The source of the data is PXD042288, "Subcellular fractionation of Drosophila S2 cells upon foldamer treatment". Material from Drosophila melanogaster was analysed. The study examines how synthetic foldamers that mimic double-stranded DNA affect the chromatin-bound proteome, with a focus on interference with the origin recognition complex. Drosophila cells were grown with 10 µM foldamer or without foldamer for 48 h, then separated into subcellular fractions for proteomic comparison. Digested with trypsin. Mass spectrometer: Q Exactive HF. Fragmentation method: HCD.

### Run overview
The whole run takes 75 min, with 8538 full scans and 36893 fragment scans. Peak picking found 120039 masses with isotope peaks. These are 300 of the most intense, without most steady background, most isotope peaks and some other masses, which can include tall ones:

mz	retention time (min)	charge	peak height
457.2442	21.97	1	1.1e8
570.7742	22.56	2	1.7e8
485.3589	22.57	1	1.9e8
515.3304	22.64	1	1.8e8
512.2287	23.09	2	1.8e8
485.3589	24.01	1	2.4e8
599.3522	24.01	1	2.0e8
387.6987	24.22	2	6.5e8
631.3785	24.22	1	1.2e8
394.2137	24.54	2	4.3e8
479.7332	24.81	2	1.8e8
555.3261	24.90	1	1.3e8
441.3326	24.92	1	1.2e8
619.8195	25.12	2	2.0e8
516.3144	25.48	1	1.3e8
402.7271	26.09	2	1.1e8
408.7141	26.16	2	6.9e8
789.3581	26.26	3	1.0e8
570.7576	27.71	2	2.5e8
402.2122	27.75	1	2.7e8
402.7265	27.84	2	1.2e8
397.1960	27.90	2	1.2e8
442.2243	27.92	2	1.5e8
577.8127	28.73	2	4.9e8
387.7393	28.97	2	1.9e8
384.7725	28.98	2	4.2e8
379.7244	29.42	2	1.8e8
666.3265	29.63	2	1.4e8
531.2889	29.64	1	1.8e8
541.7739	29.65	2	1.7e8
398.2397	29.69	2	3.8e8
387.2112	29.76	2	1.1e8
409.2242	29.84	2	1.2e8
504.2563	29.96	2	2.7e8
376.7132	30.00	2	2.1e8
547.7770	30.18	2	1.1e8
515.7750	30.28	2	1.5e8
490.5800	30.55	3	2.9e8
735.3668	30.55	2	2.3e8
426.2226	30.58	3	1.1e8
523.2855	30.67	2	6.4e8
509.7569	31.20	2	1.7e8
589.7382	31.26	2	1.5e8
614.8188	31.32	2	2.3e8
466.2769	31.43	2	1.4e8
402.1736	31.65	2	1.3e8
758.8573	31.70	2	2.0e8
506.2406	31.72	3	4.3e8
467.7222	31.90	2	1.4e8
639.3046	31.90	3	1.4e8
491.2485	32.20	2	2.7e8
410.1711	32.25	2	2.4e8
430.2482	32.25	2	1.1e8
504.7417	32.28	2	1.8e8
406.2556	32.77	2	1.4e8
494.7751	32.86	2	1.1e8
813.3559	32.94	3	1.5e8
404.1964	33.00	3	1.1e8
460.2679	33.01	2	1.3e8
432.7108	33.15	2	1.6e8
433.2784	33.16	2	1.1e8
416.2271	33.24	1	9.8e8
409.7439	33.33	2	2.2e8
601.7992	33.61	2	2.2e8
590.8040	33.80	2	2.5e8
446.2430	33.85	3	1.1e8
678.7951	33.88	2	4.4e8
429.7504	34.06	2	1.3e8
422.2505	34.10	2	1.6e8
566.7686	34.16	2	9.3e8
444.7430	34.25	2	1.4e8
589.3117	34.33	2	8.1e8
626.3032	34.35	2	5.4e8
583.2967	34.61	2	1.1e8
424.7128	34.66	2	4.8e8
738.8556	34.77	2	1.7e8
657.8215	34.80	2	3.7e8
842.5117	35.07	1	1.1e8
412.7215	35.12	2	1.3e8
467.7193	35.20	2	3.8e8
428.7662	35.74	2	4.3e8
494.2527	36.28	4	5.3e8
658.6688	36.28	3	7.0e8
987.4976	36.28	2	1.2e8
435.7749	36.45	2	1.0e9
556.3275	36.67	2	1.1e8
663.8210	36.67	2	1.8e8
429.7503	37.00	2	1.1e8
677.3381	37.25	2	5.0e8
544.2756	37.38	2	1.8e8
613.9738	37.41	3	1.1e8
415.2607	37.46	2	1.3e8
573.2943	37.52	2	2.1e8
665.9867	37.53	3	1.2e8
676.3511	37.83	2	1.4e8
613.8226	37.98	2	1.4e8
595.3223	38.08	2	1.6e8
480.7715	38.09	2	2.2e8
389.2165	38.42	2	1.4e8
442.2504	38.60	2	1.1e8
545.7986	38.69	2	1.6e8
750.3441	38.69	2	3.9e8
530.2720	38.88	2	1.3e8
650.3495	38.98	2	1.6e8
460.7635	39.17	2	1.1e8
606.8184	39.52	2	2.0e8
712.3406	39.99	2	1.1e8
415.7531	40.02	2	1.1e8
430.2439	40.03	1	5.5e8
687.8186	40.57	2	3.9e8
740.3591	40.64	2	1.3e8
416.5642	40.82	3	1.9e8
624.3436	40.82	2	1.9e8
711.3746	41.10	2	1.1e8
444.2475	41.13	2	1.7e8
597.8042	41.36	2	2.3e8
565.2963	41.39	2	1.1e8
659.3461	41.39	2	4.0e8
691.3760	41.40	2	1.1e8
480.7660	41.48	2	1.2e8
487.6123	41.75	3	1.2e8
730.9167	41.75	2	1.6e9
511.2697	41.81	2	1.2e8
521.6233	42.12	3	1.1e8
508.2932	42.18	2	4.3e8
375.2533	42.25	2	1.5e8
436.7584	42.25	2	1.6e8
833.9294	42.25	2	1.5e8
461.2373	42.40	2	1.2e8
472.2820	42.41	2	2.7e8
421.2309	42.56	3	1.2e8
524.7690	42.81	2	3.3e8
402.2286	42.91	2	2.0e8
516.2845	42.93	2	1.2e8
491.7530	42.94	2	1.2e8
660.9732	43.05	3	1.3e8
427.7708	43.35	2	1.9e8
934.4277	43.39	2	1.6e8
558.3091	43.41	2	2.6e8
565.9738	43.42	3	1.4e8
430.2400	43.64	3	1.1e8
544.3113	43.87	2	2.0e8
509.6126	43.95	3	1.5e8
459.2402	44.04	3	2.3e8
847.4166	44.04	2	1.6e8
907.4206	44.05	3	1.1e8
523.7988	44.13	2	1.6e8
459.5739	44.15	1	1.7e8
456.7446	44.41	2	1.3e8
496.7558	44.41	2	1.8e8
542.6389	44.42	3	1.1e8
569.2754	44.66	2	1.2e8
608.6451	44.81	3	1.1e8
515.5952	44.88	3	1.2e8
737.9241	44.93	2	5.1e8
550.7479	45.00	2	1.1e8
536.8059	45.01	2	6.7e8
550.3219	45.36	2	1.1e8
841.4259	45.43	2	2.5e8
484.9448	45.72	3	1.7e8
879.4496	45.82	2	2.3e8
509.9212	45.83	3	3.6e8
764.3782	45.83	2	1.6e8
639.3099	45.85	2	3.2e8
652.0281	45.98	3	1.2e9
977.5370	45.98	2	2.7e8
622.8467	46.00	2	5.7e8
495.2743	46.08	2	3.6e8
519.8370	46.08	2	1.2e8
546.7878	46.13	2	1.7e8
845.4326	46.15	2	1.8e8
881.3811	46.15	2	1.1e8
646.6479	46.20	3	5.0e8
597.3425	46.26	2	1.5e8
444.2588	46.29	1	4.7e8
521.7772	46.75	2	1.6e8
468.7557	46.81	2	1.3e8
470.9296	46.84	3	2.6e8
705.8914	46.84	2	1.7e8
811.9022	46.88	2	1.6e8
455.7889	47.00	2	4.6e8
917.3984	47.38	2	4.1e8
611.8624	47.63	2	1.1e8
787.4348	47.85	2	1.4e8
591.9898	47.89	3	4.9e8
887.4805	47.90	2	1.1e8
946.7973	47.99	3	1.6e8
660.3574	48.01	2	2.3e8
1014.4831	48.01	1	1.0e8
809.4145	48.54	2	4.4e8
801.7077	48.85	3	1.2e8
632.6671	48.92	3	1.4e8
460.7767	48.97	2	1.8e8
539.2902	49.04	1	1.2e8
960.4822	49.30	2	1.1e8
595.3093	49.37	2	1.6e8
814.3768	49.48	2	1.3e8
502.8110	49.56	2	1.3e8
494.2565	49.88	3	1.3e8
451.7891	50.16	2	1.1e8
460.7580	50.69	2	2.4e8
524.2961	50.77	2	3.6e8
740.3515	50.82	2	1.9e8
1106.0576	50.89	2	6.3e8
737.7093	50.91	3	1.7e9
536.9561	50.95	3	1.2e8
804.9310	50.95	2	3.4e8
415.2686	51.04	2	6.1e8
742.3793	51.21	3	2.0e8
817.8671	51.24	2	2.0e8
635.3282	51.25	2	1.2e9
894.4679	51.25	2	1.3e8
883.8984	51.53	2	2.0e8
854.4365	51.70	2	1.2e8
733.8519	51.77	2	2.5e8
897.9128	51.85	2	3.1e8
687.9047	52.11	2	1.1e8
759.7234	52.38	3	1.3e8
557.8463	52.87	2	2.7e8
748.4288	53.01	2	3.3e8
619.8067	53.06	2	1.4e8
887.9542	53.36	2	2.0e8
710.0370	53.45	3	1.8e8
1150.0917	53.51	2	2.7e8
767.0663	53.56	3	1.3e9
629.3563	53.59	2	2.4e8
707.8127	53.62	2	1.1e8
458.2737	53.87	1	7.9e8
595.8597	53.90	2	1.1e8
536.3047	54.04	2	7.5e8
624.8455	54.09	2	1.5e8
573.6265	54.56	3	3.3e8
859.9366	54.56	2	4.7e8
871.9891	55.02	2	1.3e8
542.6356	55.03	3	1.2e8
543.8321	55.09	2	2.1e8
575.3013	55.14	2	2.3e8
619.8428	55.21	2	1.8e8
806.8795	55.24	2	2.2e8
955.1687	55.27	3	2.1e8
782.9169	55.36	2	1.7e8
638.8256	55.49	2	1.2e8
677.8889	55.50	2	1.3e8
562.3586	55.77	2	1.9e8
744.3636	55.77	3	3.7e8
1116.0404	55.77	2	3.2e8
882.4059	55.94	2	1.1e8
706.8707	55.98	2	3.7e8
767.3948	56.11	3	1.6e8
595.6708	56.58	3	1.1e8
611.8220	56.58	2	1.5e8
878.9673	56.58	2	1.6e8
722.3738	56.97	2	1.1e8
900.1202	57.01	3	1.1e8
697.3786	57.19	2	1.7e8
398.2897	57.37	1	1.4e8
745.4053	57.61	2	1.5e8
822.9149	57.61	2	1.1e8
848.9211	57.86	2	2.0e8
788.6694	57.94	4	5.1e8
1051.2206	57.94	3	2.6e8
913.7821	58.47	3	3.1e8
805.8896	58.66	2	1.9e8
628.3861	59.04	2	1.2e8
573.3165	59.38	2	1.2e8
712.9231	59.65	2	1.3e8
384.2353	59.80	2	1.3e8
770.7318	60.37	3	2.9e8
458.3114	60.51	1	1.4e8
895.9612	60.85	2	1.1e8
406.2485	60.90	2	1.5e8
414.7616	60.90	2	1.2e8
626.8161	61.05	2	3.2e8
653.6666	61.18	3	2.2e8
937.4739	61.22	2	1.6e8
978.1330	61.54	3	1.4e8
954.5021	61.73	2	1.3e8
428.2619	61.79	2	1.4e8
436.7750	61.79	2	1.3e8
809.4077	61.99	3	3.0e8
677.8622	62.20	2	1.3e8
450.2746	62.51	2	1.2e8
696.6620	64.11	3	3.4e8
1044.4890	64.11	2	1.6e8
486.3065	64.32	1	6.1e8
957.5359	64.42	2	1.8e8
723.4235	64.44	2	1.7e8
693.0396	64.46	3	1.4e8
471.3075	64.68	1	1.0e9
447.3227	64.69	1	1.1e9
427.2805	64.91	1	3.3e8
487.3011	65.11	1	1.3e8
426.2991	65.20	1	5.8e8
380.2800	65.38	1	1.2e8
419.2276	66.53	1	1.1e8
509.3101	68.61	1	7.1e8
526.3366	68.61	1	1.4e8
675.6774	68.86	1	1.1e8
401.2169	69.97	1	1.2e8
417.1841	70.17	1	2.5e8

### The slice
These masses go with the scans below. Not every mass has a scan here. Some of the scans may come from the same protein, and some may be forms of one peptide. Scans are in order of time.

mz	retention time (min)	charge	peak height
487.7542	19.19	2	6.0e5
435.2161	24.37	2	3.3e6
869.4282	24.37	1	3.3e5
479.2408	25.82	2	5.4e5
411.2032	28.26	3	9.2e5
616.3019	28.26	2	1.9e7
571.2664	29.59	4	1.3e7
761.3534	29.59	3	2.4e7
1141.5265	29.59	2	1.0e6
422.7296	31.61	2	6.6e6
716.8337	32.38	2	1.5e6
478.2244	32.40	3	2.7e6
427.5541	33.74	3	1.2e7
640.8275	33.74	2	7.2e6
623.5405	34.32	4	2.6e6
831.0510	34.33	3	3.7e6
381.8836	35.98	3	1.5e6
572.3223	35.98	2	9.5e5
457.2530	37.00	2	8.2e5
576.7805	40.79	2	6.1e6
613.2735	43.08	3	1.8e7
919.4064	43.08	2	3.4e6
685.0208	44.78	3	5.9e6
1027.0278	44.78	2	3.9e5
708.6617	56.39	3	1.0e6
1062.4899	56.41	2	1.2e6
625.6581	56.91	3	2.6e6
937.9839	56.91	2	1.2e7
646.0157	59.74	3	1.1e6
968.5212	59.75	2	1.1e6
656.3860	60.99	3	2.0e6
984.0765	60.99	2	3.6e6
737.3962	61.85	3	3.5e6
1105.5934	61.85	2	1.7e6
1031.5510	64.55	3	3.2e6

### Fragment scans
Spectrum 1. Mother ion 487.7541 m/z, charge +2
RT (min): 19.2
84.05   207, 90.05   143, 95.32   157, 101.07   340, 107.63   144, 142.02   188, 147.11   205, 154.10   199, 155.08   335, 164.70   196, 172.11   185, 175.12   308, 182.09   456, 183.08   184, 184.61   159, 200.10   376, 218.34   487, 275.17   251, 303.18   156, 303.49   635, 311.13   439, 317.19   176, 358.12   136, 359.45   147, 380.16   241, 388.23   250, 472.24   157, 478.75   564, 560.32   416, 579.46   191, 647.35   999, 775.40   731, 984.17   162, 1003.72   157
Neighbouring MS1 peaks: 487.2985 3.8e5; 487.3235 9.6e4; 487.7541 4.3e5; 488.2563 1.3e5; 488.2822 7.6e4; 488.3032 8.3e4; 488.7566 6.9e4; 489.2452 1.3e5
Labelled peaks: 175.12: y1; 317.19: y3; 388.23: y4; 560.32: y6; 647.35: y7; 775.40: y8; 200.10: b2; 182.09: b2-H2O; 183.08: b2-NH3; 311.13: b3-NH3; 101.07: a1; 172.11: a2; 478.75: precursor-H2O²⁺; 84.05: imm Q-NH3
Ranking:
* QAQSATAAAR [99%]
From: Endoplasmic reticulum transmembrane protein (Dmel\CG13887, Q9W0M4)

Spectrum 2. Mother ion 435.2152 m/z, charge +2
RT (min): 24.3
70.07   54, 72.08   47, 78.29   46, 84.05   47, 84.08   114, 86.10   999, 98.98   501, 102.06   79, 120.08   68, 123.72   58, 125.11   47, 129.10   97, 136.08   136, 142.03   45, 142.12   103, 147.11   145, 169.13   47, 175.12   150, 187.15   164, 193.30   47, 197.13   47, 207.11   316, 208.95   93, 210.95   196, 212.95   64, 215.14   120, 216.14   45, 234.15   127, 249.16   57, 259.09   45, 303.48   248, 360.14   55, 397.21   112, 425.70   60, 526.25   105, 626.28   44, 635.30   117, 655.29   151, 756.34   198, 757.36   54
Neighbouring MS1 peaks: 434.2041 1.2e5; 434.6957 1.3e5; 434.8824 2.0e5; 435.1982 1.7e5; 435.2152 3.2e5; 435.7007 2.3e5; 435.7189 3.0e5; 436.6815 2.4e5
Labelled peaks: 147.11: y1; 234.15: y2; 397.21: y3; 526.25: y4; 655.29: y5; 756.34: y6; 215.14: b2; 129.10: y1-H2O; 216.14: y2-H2O; 197.13: b2-H2O; 187.15: a2; 259.09: int EE; 360.14: int TEE; 84.05: imm E-H2O; 84.08: imm K-NH3; 86.10: imm L/I; 102.06: imm E; 136.08: imm Y
Ranking:
* LTEEYSK [99%]
From: Endoplasmic reticulum transmembrane protein (Dmel\CG13887, Q9W0M4)

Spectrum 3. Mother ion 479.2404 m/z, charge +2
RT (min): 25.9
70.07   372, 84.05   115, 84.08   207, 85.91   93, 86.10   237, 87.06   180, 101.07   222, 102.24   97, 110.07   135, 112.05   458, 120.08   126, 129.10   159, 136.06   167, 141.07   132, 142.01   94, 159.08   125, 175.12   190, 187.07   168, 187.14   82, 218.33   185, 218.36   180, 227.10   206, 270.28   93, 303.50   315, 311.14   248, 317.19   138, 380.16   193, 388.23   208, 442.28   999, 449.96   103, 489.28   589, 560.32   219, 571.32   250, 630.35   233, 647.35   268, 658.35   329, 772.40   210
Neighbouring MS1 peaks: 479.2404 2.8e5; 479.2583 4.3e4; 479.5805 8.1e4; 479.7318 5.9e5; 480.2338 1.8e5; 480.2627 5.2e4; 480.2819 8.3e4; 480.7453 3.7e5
Compared with scan 1, this peptide measures about 17.03 Da lighter. The peaks in common include scan 1's y1, y3, y4, y6 and y7.
Labelled peaks: 175.12: y1; 317.19: y3; 388.23: y4; 489.28: y5; 560.32: y6; 647.35: y7; 311.14: b3; 380.16: b4-H2O; 84.05: a1; 101.07: imm Q
Ranking:
* [Gln->pyro-Glu]-QAQSATAAAR [99%]
From: Endoplasmic reticulum transmembrane protein (Dmel\CG13887, Q9W0M4)

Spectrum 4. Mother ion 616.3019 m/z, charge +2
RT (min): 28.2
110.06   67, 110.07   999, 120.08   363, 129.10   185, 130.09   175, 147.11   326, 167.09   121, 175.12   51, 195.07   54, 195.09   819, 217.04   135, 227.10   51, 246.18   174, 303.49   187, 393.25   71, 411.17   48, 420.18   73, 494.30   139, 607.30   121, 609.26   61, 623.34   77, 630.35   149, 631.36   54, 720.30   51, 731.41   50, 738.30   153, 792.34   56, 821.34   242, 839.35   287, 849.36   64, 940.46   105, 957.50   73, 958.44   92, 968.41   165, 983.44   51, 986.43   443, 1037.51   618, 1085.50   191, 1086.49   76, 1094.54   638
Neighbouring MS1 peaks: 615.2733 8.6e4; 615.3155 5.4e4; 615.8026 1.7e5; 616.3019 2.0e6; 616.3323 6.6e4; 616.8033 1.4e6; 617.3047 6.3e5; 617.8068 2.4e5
Labelled peaks: 147.11: y1; 246.18: y2; 393.25: y3; 494.30: y4; 623.34: y5; 940.46: y8; 1037.51: y9; 1094.54: y10; 195.09: b2; 609.26: b6; 738.30: b7; 839.35: b8; 420.18: b8²⁺; 986.43: b9; 1085.50: b10; 129.10: y1-H2O; 130.09: y1-NH3; 720.30: b7-H2O; 821.34: b8-H2O; 411.17: b8-H2O²⁺; 968.41: b9-H2O; 167.09: a2; 607.30: precursor-H2O²⁺; 110.07: imm H; 120.08: imm F
Ranking:
* HGPTSEETFVK [99%]
From: Ubiquitin carboxyl-terminal hydrolase (Uch, P35122)

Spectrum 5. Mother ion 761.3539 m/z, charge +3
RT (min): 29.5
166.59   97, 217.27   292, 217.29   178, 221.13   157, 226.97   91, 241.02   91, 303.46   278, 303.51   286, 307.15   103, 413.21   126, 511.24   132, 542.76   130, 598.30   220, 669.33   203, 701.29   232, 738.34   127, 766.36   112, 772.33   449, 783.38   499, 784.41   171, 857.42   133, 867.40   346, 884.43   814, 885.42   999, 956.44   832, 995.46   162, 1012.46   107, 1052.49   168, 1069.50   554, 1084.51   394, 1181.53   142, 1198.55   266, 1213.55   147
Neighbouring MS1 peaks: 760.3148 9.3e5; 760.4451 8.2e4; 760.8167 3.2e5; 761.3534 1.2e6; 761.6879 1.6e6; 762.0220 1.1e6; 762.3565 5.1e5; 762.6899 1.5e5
Labelled peaks: 413.21: y3; 598.30: y5; 669.33: y6; 783.38: y7; 884.43: y8; 1069.50: y10; 1198.55: y11; 701.29: b6; 772.33: b7; 885.42: b8; 956.44: b9; 1084.51: b10; 542.76: b10²⁺; 1213.55: b11; 766.36: y7-NH3; 995.46: y9-NH3; 1052.49: y10-NH3; 1181.53: y11-NH3; 867.40: b8-H2O; 221.13: a2; 857.42: a8
Ranking:
* FTADHEALAQEGQTNAANHEK [99%]
From: Ubiquitin carboxyl-terminal hydrolase (Uch, P35122)

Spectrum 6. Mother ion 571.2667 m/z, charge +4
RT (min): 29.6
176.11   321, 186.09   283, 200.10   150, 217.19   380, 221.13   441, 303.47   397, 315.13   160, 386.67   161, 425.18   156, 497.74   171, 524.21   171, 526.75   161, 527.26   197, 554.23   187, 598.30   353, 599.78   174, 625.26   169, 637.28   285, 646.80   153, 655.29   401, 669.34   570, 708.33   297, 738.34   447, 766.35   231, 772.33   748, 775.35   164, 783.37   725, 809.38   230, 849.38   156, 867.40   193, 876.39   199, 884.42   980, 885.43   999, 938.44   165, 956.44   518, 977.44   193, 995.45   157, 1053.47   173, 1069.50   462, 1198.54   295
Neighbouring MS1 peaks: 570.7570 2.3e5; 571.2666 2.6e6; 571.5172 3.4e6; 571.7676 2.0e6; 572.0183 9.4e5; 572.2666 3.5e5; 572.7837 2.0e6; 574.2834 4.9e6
The same neutral mass as scan 5, in a different charge state and at about the same time. Recurring here: scan 5's b8, b9, y5, y6, y7, y8, y10 and y11.
Labelled peaks: 527.26: y4; 598.30: y5; 200.10: y5³⁺; 669.34: y6; 783.37: y7; 884.42: y8; 1069.50: y10; 1198.54: y11; 599.78: y11²⁺; 772.33: b7; 885.43: b8; 956.44: b9; 766.35: y7-NH3; 995.45: y9-NH3; 497.74: y9-H2O²⁺; 526.75: y10-NH3²⁺; 655.29: y12-NH3²⁺; 554.23: b5-H2O; 867.40: b8-H2O; 938.44: b9-H2O; 221.13: a2; 186.09: int GQ; 315.13: int QEG; 425.18: int TADH
Ranking:
* FTADHEALAQEGQTNAANHEK [99%]
From: Ubiquitin carboxyl-terminal hydrolase (Uch, P35122)

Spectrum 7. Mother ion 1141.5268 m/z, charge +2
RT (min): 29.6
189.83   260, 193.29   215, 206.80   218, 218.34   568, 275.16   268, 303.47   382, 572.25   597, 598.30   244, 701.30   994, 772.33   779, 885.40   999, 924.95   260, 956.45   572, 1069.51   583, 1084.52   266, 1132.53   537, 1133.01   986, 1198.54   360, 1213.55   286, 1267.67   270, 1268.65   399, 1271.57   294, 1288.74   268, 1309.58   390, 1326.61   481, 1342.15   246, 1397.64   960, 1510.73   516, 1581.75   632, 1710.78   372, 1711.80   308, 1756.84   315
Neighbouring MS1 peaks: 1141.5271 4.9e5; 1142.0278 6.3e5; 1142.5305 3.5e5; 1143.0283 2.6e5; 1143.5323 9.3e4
Same neutral mass as scan 5, at another charge and at about the same time. Shared peaks include scan 5's b7, b8, b9, b10, b11, y5, y10 and y11.
Labelled peaks: 598.30: y5; 1069.51: y10; 1198.54: y11; 1326.61: y12; 1397.64: y13; 1510.73: y14; 1581.75: y15; 1710.78: y16; 572.25: b5; 701.30: b6; 772.33: b7; 885.40: b8; 956.45: b9; 1084.52: b10; 1213.55: b11; 1309.58: y12-NH3; 1132.53: precursor-H2O²⁺; 1133.01: precursor-NH3²⁺
Ranking:
* FTADHEALAQEGQTNAANHEK [90%]
From: Ubiquitin carboxyl-terminal hydrolase (Uch, P35122)

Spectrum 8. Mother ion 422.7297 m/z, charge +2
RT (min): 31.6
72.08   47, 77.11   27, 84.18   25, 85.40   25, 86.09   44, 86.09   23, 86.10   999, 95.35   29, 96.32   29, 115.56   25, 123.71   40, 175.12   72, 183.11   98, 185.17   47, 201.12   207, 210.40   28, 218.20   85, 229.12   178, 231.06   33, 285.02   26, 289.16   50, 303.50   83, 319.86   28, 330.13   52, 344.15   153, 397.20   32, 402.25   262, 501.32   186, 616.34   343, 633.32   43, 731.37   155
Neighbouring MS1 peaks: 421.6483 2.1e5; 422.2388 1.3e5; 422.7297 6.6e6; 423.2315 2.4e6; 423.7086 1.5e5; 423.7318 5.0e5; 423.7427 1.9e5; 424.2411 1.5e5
Labelled peaks: 175.12: y1; 289.16: y2; 402.25: y3; 501.32: y4; 616.34: y5; 731.37: y6; 229.12: b2; 344.15: b3; 201.12: a2; 231.06: int DD; 330.13: int DDV; 72.08: imm V; 86.10: imm L/I
Ranking:
* LDDVINR [99%]
From: GH23390p (Dmel\CG6028, Q95SI7)

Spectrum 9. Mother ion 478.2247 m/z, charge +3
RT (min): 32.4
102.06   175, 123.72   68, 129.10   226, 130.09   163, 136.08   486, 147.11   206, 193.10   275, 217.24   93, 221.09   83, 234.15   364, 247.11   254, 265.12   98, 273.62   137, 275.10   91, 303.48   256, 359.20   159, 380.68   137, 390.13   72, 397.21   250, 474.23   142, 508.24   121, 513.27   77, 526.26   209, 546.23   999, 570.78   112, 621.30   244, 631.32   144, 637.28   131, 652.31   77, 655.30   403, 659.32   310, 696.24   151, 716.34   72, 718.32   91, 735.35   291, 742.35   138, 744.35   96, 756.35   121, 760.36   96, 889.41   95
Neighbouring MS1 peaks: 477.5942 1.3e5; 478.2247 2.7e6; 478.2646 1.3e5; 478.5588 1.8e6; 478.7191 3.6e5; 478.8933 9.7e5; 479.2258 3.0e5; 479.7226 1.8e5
Relative to scan 2, this peptide measures about 563.24 Da heavier. The peaks in common include scan 2's y1, y2, y3, y4, y5 and y6.
Labelled peaks: 147.11: y1; 234.15: y2; 397.21: y3; 526.26: y4; 655.30: y5; 756.35: y6; 513.27: y8²⁺; 570.78: y9²⁺; 652.31: y10²⁺; 129.10: y1-H2O; 130.09: y1-NH3; 508.24: y4-H2O; 637.28: y5-H2O; 275.10: b2-H2O; 390.13: b3-H2O; 546.23: b4-H2O; 273.62: b4-H2O²⁺; 659.32: b5-H2O; 760.36: b6-H2O; 380.68: b6-H2O²⁺; 889.41: b7-H2O; 102.06: a1; 265.12: a2; 136.08: imm Y
Ranking:
* EYDRLTEEYSK [99%]
From: Endoplasmic reticulum transmembrane protein (Dmel\CG13887, Q9W0M4)

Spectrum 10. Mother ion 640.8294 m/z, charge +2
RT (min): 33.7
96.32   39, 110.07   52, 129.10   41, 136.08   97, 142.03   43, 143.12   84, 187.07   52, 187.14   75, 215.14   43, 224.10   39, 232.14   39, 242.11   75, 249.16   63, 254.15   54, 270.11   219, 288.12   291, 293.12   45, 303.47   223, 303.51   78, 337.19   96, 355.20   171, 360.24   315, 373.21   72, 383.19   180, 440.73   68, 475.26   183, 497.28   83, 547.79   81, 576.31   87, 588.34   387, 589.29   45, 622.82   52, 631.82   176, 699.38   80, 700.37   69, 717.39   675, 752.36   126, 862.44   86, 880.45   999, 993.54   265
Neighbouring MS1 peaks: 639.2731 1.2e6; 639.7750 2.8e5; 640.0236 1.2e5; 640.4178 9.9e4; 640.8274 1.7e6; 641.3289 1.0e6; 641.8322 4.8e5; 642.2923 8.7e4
Labelled peaks: 360.24: y3; 475.26: y4; 588.34: y5; 717.39: y6; 880.45: y7; 440.73: y7²⁺; 993.54: y8; 497.28: y8²⁺; 576.31: y10²⁺; 187.07: b2; 288.12: b3; 129.10: y1-H2O; 699.38: y6-H2O; 700.37: y6-NH3; 862.44: y7-H2O; 270.11: b3-H2O; 383.19: b4-H2O; 631.82: precursor-H2O²⁺; 187.14: int TL-CO; 215.14: int TL; 293.12: int YE; 136.08: imm Y
Ranking:
* EGTLYELDGRK [99%]
From: Ubiquitin carboxyl-terminal hydrolase (Uch, P35122)

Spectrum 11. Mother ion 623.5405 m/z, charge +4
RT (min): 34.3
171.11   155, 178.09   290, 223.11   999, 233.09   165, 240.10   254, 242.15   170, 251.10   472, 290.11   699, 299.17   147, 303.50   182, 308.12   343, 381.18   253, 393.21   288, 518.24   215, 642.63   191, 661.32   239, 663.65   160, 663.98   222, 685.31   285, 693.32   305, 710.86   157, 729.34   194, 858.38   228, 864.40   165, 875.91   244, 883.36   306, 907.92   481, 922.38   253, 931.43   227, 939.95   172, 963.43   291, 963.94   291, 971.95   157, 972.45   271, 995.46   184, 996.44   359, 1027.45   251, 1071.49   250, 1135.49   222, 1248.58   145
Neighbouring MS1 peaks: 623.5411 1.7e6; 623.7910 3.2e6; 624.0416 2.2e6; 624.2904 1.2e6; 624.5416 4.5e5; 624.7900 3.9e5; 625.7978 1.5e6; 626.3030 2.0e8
Labelled peaks: 381.18: y3; 518.24: y4; 922.38: y7; 1135.49: y9; 1248.58: y10; 693.32: y11²⁺; 864.40: y14²⁺; 907.92: y15²⁺; 971.95: y16²⁺; 251.10: b2; 308.12: b3; 729.34: y6-CH4SO; 858.38: y7-CH4SO; 1071.49: y9-CH4SO; 661.32: y11-CH4SO²⁺; 875.91: y15-CH4SO²⁺; 939.95: y16-CH4SO²⁺; 963.43: y16-NH3²⁺; 1027.45: y17-NH3²⁺; 233.09: b2-H2O; 290.11: b3-H2O; 223.11: a2; 171.11: int GL; 242.15: int LQ; 972.45: y16²⁺ 13C
Ranking:
* YSGLQQSNEVHLNVEM[Oxidation]QHSM[Oxidation]K [99%]
From: Endoplasmic reticulum transmembrane protein (Dmel\CG13887, Q9W0M4)

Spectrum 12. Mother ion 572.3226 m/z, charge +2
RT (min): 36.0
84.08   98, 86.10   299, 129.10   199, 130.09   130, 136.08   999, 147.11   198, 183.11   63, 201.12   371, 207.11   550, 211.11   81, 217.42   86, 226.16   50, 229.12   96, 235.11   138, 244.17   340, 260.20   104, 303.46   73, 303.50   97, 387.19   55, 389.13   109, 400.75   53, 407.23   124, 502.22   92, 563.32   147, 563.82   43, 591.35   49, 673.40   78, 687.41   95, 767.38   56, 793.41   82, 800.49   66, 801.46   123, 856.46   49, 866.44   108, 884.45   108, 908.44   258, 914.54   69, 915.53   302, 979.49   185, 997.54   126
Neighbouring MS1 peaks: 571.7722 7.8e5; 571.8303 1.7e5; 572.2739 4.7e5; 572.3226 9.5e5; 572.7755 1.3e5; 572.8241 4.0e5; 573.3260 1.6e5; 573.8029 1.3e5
Labelled peaks: 147.11: y1; 260.20: y2; 687.41: y6; 800.49: y7; 400.75: y7²⁺; 915.53: y8; 229.12: b2; 884.45: b8; 997.54: b9; 129.10: y1-H2O; 130.09: y1-NH3; 211.11: b2-H2O; 767.38: b7-H2O; 866.44: b8-H2O; 201.12: a2; 563.32: precursor-H2O²⁺; 563.82: precursor-NH3²⁺; 84.08: imm K-NH3; 86.10: imm L/I
Ranking:
* EVDIDRGVLK [99%]
From: Ubiquitin carboxyl-terminal hydrolase (Uch, P35122)
Another precursor seems to contribute: YADSDALYPK/2 at m/z 571.77, with 235.11: b2; 244.17: y2; 407.23: y3; 591.35: y5; 793.41: y7; 908.44: y8

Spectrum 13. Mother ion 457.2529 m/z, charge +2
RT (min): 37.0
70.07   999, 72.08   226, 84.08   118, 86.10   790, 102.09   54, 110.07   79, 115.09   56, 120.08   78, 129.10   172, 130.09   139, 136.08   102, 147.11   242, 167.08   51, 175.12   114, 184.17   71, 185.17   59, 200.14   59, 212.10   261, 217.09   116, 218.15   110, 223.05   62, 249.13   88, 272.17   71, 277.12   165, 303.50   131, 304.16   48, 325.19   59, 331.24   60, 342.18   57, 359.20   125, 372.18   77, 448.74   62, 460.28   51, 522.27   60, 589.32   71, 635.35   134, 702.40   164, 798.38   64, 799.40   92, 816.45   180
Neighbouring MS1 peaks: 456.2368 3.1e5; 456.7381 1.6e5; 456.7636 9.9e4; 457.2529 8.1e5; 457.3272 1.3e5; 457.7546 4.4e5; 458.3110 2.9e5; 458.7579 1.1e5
Labelled peaks: 147.11: y1; 218.15: y2; 331.24: y3; 460.28: y4; 589.32: y5; 702.40: y6; 816.45: y7; 212.10: b2; 325.19: b3; 129.10: y1-H2O; 130.09: y1-NH3; 200.14: y2-H2O; 448.74: precursor-NH3²⁺; 372.18: int LEE; 70.07: imm P; 84.08: imm K-NH3; 86.10: imm L/I
Ranking:
* PNLEELAK [99%]
From: GH23390p (Dmel\CG6028, Q95SI7)

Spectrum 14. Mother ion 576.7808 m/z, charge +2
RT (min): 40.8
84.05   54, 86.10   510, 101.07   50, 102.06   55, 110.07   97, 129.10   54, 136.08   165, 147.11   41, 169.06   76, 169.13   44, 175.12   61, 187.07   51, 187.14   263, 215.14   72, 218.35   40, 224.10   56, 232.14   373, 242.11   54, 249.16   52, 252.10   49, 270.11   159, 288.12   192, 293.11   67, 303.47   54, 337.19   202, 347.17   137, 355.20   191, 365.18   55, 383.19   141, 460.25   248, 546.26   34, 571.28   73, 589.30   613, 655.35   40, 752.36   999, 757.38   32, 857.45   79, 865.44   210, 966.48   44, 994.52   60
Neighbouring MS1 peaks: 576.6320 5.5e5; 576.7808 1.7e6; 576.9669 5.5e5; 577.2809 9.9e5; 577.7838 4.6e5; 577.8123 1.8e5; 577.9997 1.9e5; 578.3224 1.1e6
Compared with scan 10, the neutral mass is about 128.10 Da lighter. Recurring here: that scan's b2 and b3. Shifted by that mass: scan 10's y3 to 232.14 (y2 here), y4 to 347.17 (y3 here), y5 to 460.25 (y4 here), y6 to 589.30 (y5 here), y7 to 752.36 (y6 here).
Labelled peaks: 175.12: y1; 232.14: y2; 347.17: y3; 460.25: y4; 589.30: y5; 752.36: y6; 865.44: y7; 187.07: b2; 288.12: b3; 571.28: y5-H2O; 169.06: b2-H2O; 270.11: b3-H2O; 383.19: b4-H2O; 546.26: b5-H2O; 102.06: a1; 187.14: int TL-CO; 215.14: int TL; 293.11: int YE; 84.05: imm E-H2O; 86.10: imm L/I; 136.08: imm Y
Ranking:
* EGTLYELDGR [99%]
From: Ubiquitin carboxyl-terminal hydrolase (Uch, P35122)

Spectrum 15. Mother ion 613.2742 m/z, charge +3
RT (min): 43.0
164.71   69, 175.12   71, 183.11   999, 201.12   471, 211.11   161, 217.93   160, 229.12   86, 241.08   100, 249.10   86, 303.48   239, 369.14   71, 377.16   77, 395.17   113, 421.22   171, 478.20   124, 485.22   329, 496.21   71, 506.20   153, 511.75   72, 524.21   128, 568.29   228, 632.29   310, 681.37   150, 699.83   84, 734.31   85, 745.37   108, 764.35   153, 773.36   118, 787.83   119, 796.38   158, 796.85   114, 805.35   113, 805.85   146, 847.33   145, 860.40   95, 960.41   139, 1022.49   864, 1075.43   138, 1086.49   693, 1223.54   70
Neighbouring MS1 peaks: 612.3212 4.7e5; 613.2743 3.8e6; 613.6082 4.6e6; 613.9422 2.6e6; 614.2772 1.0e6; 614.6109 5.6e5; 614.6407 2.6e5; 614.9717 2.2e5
Labelled peaks: 175.12: y1; 485.22: y3; 632.29: y4; 745.37: y5; 860.40: y6; 1086.49: y8; 1223.54: y9; 805.35: y12²⁺; 229.12: b2; 421.22: y3-CH4SO; 568.29: y4-CH4SO; 681.37: y5-CH4SO; 1022.49: y8-CH4SO; 773.36: y12-CH4SO²⁺; 211.11: b2-H2O; 734.31: b6-H2O; 960.41: b8-H2O; 1075.43: b9-H2O; 201.12: a2; 377.16: int EQH-H2O; 395.17: int EQH; 524.21: int EEQH; 805.85: y12²⁺ 13C
Ranking:
* EVEEQHPEDLFYM[Oxidation]R [99%]
From: Ubiquitin carboxyl-terminal hydrolase (Uch, P35122)

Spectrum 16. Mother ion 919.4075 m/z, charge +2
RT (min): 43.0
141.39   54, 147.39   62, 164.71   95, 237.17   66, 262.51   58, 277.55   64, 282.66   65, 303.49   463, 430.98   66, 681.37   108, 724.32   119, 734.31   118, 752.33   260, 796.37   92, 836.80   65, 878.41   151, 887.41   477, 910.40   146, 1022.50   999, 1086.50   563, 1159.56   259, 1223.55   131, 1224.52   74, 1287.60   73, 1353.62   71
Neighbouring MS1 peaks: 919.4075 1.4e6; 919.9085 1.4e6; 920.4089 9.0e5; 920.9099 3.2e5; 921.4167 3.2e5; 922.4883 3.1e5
Labelled peaks: 1086.50: y8; 1223.55: y9; 752.33: b6; 1353.62: b11; 681.37: y5-CH4SO; 1022.50: y8-CH4SO; 1159.56: y9-CH4SO; 734.31: b6-H2O; 724.32: a6; 887.41: precursor-CH4SO²⁺; 910.40: precursor-H2O²⁺
Ranking:
* EVEEQHPEDLFYM[Oxidation]R [60%]
From: Ubiquitin carboxyl-terminal hydrolase (Uch, P35122), if the peptide is right

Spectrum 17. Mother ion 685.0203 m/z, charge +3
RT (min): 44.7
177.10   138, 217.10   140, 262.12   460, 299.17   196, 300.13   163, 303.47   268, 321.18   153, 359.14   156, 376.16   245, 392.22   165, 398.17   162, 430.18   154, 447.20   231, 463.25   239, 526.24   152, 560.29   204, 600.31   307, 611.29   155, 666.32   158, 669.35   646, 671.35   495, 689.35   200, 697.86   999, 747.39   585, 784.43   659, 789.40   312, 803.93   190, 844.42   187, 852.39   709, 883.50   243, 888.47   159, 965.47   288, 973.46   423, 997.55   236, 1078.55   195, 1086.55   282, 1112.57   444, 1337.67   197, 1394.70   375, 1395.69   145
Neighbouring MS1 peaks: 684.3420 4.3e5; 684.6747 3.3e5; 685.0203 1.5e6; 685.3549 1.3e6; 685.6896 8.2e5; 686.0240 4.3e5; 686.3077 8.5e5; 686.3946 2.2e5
Labelled peaks: 321.18: y3; 392.22: y4; 463.25: y5; 600.31: y6; 671.35: y7; 784.43: y8; 883.50: y9; 997.55: y10; 1112.57: y11; 1337.67: y13; 669.35: y13²⁺; 1394.70: y14; 697.86: y14²⁺; 747.39: y15²⁺; 803.93: y16²⁺; 262.12: b2; 376.16: b3; 447.20: b4; 560.29: b5; 689.35: y14-NH3²⁺; 359.14: b3-NH3; 430.18: b4-NH3; 299.17: int NAL; 300.13: int NNA; 398.17: int GPQD
Ranking:
* FNNALVGPQDNVIAHAASSK [99%]
From: GH23390p (Dmel\CG6028, Q95SI7)
Another precursor seems to contribute: KGESQTNVEIIGEQDFTR/3 at m/z 684.34, with 666.32: y5; 844.42: b8; 852.39: y7; 965.47: y8; 973.46: b9; 1086.55: b10

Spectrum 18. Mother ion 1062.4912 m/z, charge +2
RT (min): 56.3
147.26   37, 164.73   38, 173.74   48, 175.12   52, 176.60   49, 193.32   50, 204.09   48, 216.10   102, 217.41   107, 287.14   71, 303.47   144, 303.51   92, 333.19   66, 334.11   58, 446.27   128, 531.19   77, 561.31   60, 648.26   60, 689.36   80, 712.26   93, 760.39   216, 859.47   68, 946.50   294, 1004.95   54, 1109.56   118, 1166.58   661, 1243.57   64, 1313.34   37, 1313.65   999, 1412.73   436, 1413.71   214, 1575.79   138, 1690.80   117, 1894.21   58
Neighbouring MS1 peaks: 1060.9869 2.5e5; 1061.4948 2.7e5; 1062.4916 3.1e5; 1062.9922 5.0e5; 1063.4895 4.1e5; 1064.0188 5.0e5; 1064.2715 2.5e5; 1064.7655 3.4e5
Labelled peaks: 175.12: y1; 333.19: y3; 446.27: y4; 561.31: y5; 689.36: y6; 760.39: y7; 859.47: y8; 946.50: y9; 1109.56: y10; 1166.58: y11; 1313.65: y12; 1412.73: y13; 1575.79: y14; 1690.80: y15; 216.10: b2; 287.14: b3; 712.26: b6; 531.19: b5-H2O; 648.26: b6-CH4SO; 334.11: int AM[Oxidation]D
Ranking:
* SQAM[Oxidation]DYVFGYSVAQDISAR [99%]
From: GH23390p (Dmel\CG6028, Q95SI7)

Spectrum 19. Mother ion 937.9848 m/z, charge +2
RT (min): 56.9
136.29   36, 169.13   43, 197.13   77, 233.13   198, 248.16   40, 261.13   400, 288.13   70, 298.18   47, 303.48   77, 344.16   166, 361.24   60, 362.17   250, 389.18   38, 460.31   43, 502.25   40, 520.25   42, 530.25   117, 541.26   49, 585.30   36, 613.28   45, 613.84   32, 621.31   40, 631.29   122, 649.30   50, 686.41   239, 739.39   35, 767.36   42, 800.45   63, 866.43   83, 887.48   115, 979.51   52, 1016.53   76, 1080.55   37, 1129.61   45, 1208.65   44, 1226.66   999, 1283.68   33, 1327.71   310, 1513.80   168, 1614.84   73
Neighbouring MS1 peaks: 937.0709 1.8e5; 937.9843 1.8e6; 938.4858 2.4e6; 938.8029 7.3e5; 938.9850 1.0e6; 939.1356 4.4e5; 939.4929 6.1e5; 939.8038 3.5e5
Labelled peaks: 248.16: y2; 361.24: y3; 460.31: y4; 686.41: y6; 800.45: y7; 887.48: y8; 1016.53: y9; 1129.61: y10; 1226.66: y11; 613.84: y11²⁺; 1327.71: y12; 1513.80: y13; 1614.84: y14; 261.13: b2; 362.17: b3; 649.30: b5; 1208.65: y11-H2O; 197.13: b2-CH4SO; 298.18: b3-CH4SO; 344.16: b3-H2O; 530.25: b4-H2O; 585.30: b5-CH4SO; 631.29: b5-H2O; 233.13: a2; 621.31: a5; 288.13: int TW; 389.18: int TWT; 541.26: int PLESN
Ranking:
* M[Oxidation]LTWTPLESNPEVLTK [99%]
From: Ubiquitin carboxyl-terminal hydrolase (Uch, P35122)

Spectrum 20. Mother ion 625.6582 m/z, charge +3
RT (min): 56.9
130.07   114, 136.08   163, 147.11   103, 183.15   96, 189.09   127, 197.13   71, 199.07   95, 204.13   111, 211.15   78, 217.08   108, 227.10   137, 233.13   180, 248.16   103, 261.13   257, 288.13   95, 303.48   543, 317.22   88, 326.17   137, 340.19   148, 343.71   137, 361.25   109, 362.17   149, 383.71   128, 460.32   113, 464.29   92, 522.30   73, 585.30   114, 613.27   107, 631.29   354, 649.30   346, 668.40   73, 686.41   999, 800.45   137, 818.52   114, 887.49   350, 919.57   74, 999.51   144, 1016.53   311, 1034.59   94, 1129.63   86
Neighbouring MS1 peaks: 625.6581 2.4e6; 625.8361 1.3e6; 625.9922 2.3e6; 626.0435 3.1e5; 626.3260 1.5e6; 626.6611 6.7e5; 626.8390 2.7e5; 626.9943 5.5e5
Same neutral mass as scan 19, in a different charge state and at about the same time. Recurring here: that scan's b5, y2, y3, y4, y6, y7, y8 and y9.
Labelled peaks: 147.11: y1; 248.16: y2; 361.25: y3; 460.32: y4; 686.41: y6; 343.71: y6²⁺; 800.45: y7; 887.49: y8; 1016.53: y9; 261.13: b2; 362.17: b3; 649.30: b5; 668.40: y6-H2O; 999.51: y9-NH3; 197.13: b2-CH4SO; 585.30: b5-CH4SO; 631.29: b5-H2O; 233.13: a2; 183.15: int PL-CO; 189.09: int ES-CO; 199.07: int ES-H2O; 211.15: int PL; 217.08: int ES; 227.10: int PE; 288.13: int TW; 326.17: int PEV; 340.19: int PLE
Ranking:
* M[Oxidation]LTWTPLESNPEVLTK [99%]
From: Ubiquitin carboxyl-terminal hydrolase (Uch, P35122)

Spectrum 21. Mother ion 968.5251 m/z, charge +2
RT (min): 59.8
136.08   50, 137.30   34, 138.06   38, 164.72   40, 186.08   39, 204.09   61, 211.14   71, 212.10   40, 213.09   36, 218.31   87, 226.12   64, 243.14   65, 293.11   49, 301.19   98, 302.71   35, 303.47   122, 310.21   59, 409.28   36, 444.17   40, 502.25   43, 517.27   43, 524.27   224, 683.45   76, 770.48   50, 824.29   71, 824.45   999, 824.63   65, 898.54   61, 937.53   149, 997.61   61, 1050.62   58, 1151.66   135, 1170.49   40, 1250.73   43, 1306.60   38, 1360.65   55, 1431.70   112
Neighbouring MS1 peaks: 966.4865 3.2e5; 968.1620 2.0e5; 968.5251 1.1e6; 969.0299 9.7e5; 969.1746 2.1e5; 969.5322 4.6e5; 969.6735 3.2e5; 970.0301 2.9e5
Labelled peaks: 301.19: y3; 517.27: y5; 824.45: y8; 937.53: y9; 1050.62: y10; 1151.66: y11; 1250.73: y12; 243.14: b2; 211.14: int LP; 213.09: int DP; 444.17: int VNDD; 524.27: int PPLTD
Ranking:
* LEVNDDVTLLPPLTDPGK [90%]
From: GH23390p (Dmel\CG6028, Q95SI7)

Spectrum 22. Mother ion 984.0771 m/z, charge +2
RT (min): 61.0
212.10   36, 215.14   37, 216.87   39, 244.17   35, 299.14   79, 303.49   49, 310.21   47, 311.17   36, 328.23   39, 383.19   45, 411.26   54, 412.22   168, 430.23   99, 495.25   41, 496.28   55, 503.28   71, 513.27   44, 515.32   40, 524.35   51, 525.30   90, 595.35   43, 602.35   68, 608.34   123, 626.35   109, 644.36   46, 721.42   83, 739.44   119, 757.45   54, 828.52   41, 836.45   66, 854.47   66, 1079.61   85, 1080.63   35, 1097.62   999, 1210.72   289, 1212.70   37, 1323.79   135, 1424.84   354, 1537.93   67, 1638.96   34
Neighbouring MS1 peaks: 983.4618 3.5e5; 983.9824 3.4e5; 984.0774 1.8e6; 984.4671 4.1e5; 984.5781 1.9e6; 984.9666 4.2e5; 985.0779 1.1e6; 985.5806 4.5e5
Labelled peaks: 244.17: y2; 503.28: y5; 602.35: y6; 828.52: y8; 1097.62: y11; 1210.72: y12; 1323.79: y13; 1424.84: y14; 1537.93: y15; 1638.96: y16; 430.23: b4; 644.36: b6; 757.45: b7; 1079.61: y11-H2O; 311.17: b3-H2O; 412.22: b4-H2O; 525.30: b5-H2O; 626.35: b6-H2O; 739.44: b7-H2O; 215.14: int TI; 310.21: int ITL-H2O; 328.23: int ITL; 383.19: int LPGD; 496.28: int PGDII; 595.35: int PGDIIV
Ranking:
* LSQTITLLPGDIIVTGTPK [99%]
From: GH23390p (Dmel\CG6028, Q95SI7)

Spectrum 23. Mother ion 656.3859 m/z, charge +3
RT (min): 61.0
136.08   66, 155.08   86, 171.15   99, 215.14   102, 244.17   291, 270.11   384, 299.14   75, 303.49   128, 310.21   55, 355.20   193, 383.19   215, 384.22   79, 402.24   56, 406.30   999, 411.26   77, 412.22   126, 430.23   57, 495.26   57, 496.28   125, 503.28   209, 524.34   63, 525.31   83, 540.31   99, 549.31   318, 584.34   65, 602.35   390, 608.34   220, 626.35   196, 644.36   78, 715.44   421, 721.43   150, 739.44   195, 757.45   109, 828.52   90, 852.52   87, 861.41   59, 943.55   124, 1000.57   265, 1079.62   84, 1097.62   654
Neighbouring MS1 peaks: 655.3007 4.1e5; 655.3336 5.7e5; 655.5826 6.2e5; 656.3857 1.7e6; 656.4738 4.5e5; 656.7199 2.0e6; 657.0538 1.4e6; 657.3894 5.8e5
The same neutral mass as scan 22, at another charge and at about the same time. The peaks in common include scan 22's b4, b6, b7, y2, y5, y6, y8 and y11.
Labelled peaks: 244.17: y2; 402.24: y4; 503.28: y5; 602.35: y6; 715.44: y7; 828.52: y8; 943.55: y9; 1000.57: y10; 1097.62: y11; 549.31: y11²⁺; 430.23: b4; 644.36: b6; 757.45: b7; 384.22: y4-H2O; 584.34: y6-H2O; 1079.62: y11-H2O; 540.31: y11-H2O²⁺; 412.22: b4-H2O; 525.31: b5-H2O; 626.35: b6-H2O; 739.44: b7-H2O; 852.52: b8-H2O; 155.08: int PG; 215.14: int TI; 270.11: int PGD; 383.19: int LPGD; 496.28: int PGDII
Ranking:
* LSQTITLLPGDIIVTGTPK [99%]
From: GH23390p (Dmel\CG6028, Q95SI7)

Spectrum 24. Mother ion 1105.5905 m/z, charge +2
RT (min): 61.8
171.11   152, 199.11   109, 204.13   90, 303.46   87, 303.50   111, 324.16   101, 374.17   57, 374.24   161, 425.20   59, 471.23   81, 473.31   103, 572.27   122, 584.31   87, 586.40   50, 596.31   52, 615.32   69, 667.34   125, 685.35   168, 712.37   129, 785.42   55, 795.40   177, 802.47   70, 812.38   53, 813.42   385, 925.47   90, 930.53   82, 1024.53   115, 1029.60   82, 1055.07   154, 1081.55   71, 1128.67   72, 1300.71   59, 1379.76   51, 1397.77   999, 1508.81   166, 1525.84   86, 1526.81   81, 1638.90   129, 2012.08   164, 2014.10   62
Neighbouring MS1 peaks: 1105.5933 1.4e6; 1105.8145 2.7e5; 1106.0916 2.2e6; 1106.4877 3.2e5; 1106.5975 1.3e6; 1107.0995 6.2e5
Labelled peaks: 204.13: y2; 374.24: y4; 473.31: y5; 586.40: y6; 802.47: y8; 930.53: y9; 1029.60: y10; 1128.67: y11; 1300.71: y13; 1397.77: y14; 1525.84: y15; 1638.90: y16; 2012.08: y19; 1055.07: y20²⁺; 199.11: b2; 425.20: b4; 572.27: b5; 685.35: b6; 813.42: b7; 1379.76: y14-H2O; 1508.81: y15-NH3; 667.34: b6-H2O; 795.40: b7-H2O; 171.11: a2; 785.42: a7; 324.16: int PPE; 374.17: int PEF; 471.23: int PPEF; 584.31: int PPEFL; 596.31: int PGDVVQ; 615.32: int PEFLQ; 712.37: int PPEFLQ
Ranking:
* TPPEFLQPGDVVQSEIVGLGK [99%]
From: GH23390p (Dmel\CG6028, Q95SI7)

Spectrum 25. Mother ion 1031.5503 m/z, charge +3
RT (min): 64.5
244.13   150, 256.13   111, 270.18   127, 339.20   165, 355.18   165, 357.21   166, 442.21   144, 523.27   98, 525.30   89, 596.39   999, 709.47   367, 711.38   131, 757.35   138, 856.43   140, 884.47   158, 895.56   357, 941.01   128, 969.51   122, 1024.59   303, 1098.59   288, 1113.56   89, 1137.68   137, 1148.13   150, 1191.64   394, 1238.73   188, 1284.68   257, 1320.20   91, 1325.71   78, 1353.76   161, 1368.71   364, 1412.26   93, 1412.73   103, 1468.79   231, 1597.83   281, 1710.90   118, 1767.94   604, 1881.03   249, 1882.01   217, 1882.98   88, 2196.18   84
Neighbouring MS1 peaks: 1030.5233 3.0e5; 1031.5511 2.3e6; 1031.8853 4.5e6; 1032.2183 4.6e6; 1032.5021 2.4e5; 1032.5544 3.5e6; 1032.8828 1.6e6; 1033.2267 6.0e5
Labelled peaks: 596.39: y5; 709.47: y6; 895.56: y7; 1024.59: y8; 1137.68: y9; 1238.73: y10; 1353.76: y11; 1468.79: y12; 1597.83: y13; 1710.90: y14; 1767.94: y15; 884.47: y15²⁺; 1881.03: y16; 941.01: y16²⁺; 2196.18: y19; 1098.59: y19²⁺; 1148.13: y20²⁺; 1191.64: y21²⁺; 1284.68: y22²⁺; 1320.20: y23²⁺; 1368.71: y24²⁺; 270.18: b3; 357.21: b4; 525.30: b6; 711.38: b7; 1113.56: b11; 1325.71: b13; 339.20: b4-H2O; 244.13: int GVS; 256.13: int SPA; 355.18: int PAW; 442.21: int SPAW
Ranking:
* LGVSPAWSVTDVIGLEDDTLEWIPRPVK [99%]
From: Ubiquitin carboxyl-terminal hydrolase (Uch, P35122)

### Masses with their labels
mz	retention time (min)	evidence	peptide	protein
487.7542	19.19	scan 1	QAQSATAAAR	Endoplasmic reticulum transmembrane protein (Q9W0M4)
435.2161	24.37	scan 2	LTEEYSK	Endoplasmic reticulum transmembrane protein (Q9W0M4)
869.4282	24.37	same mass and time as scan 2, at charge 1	LTEEYSK	Endoplasmic reticulum transmembrane protein (Q9W0M4)
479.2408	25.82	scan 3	[Gln->pyro-Glu]-QAQSATAAAR	Endoplasmic reticulum transmembrane protein (Q9W0M4)
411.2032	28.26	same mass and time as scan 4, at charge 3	HGPTSEETFVK	Uch
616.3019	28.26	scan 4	HGPTSEETFVK	Uch
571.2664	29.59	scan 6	FTADHEALAQEGQTNAANHEK	Uch
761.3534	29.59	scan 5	FTADHEALAQEGQTNAANHEK	Uch
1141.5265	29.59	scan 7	FTADHEALAQEGQTNAANHEK	Uch
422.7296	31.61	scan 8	LDDVINR	GH23390p (Q95SI7)
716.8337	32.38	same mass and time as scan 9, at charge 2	EYDRLTEEYSK	Endoplasmic reticulum transmembrane protein (Q9W0M4)
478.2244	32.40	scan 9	EYDRLTEEYSK	Endoplasmic reticulum transmembrane protein (Q9W0M4)
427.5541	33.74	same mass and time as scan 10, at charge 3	EGTLYELDGRK	Uch
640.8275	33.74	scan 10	EGTLYELDGRK	Uch
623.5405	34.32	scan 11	YSGLQQSNEVHLNVEM[Oxidation]QHSM[Oxidation]K	Endoplasmic reticulum transmembrane protein (Q9W0M4)
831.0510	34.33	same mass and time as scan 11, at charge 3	YSGLQQSNEVHLNVEM[Oxidation]QHSM[Oxidation]K	Endoplasmic reticulum transmembrane protein (Q9W0M4)
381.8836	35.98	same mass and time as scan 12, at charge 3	EVDIDRGVLK	Uch
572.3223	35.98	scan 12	EVDIDRGVLK	Uch
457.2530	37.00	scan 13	PNLEELAK	GH23390p (Q95SI7)
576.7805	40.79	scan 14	EGTLYELDGR	Uch
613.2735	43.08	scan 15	EVEEQHPEDLFYM[Oxidation]R	Uch
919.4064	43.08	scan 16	EVEEQHPEDLFYM[Oxidation]R (uncertain)	Uch, if the peptide is right
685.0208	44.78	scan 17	FNNALVGPQDNVIAHAASSK	GH23390p (Q95SI7)
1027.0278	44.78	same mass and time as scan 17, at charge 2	FNNALVGPQDNVIAHAASSK	GH23390p (Q95SI7)
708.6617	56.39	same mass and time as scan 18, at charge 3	SQAM[Oxidation]DYVFGYSVAQDISAR	GH23390p (Q95SI7)
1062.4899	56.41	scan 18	SQAM[Oxidation]DYVFGYSVAQDISAR	GH23390p (Q95SI7)
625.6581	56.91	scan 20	M[Oxidation]LTWTPLESNPEVLTK	Uch
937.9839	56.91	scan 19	M[Oxidation]LTWTPLESNPEVLTK	Uch
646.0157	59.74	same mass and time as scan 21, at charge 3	LEVNDDVTLLPPLTDPGK	GH23390p (Q95SI7)
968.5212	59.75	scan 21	LEVNDDVTLLPPLTDPGK	GH23390p (Q95SI7)
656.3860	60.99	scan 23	LSQTITLLPGDIIVTGTPK	GH23390p (Q95SI7)
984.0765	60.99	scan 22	LSQTITLLPGDIIVTGTPK	GH23390p (Q95SI7)
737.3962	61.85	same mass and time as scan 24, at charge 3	TPPEFLQPGDVVQSEIVGLGK	GH23390p (Q95SI7)
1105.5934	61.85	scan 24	TPPEFLQPGDVVQSEIVGLGK	GH23390p (Q95SI7)
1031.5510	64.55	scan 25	LGVSPAWSVTDVIGLEDDTLEWIPRPVK	Uch

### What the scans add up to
- Scans 1, 2, 3, 9 and 11: 4 peptides of Endoplasmic reticulum transmembrane protein (Dmel\CG13887, Q9W0M4). These scans cover residues 73-93, 137-146 and 203-213 of its 228 residues.
- Scans 4, 5, 6, 7, 10, 12, 14, 15, 19, 20 and 25: 8 peptides of Ubiquitin carboxyl-terminal hydrolase (Uch, P35122). These scans cover residues 1-16, 21-48, 73-86, 107-116, 140-160, 172-182 and 188-198 of its 227 residues. Scan 16 may belong here too.
- Scans 8, 13, 17, 18, 21, 22, 23 and 24: 7 peptides of GH23390p (Dmel\CG6028, Q95SI7). These scans cover residues 52-59, 67-84, 113-132, 153-171, 233-258 and 265-285 of its 293 residues.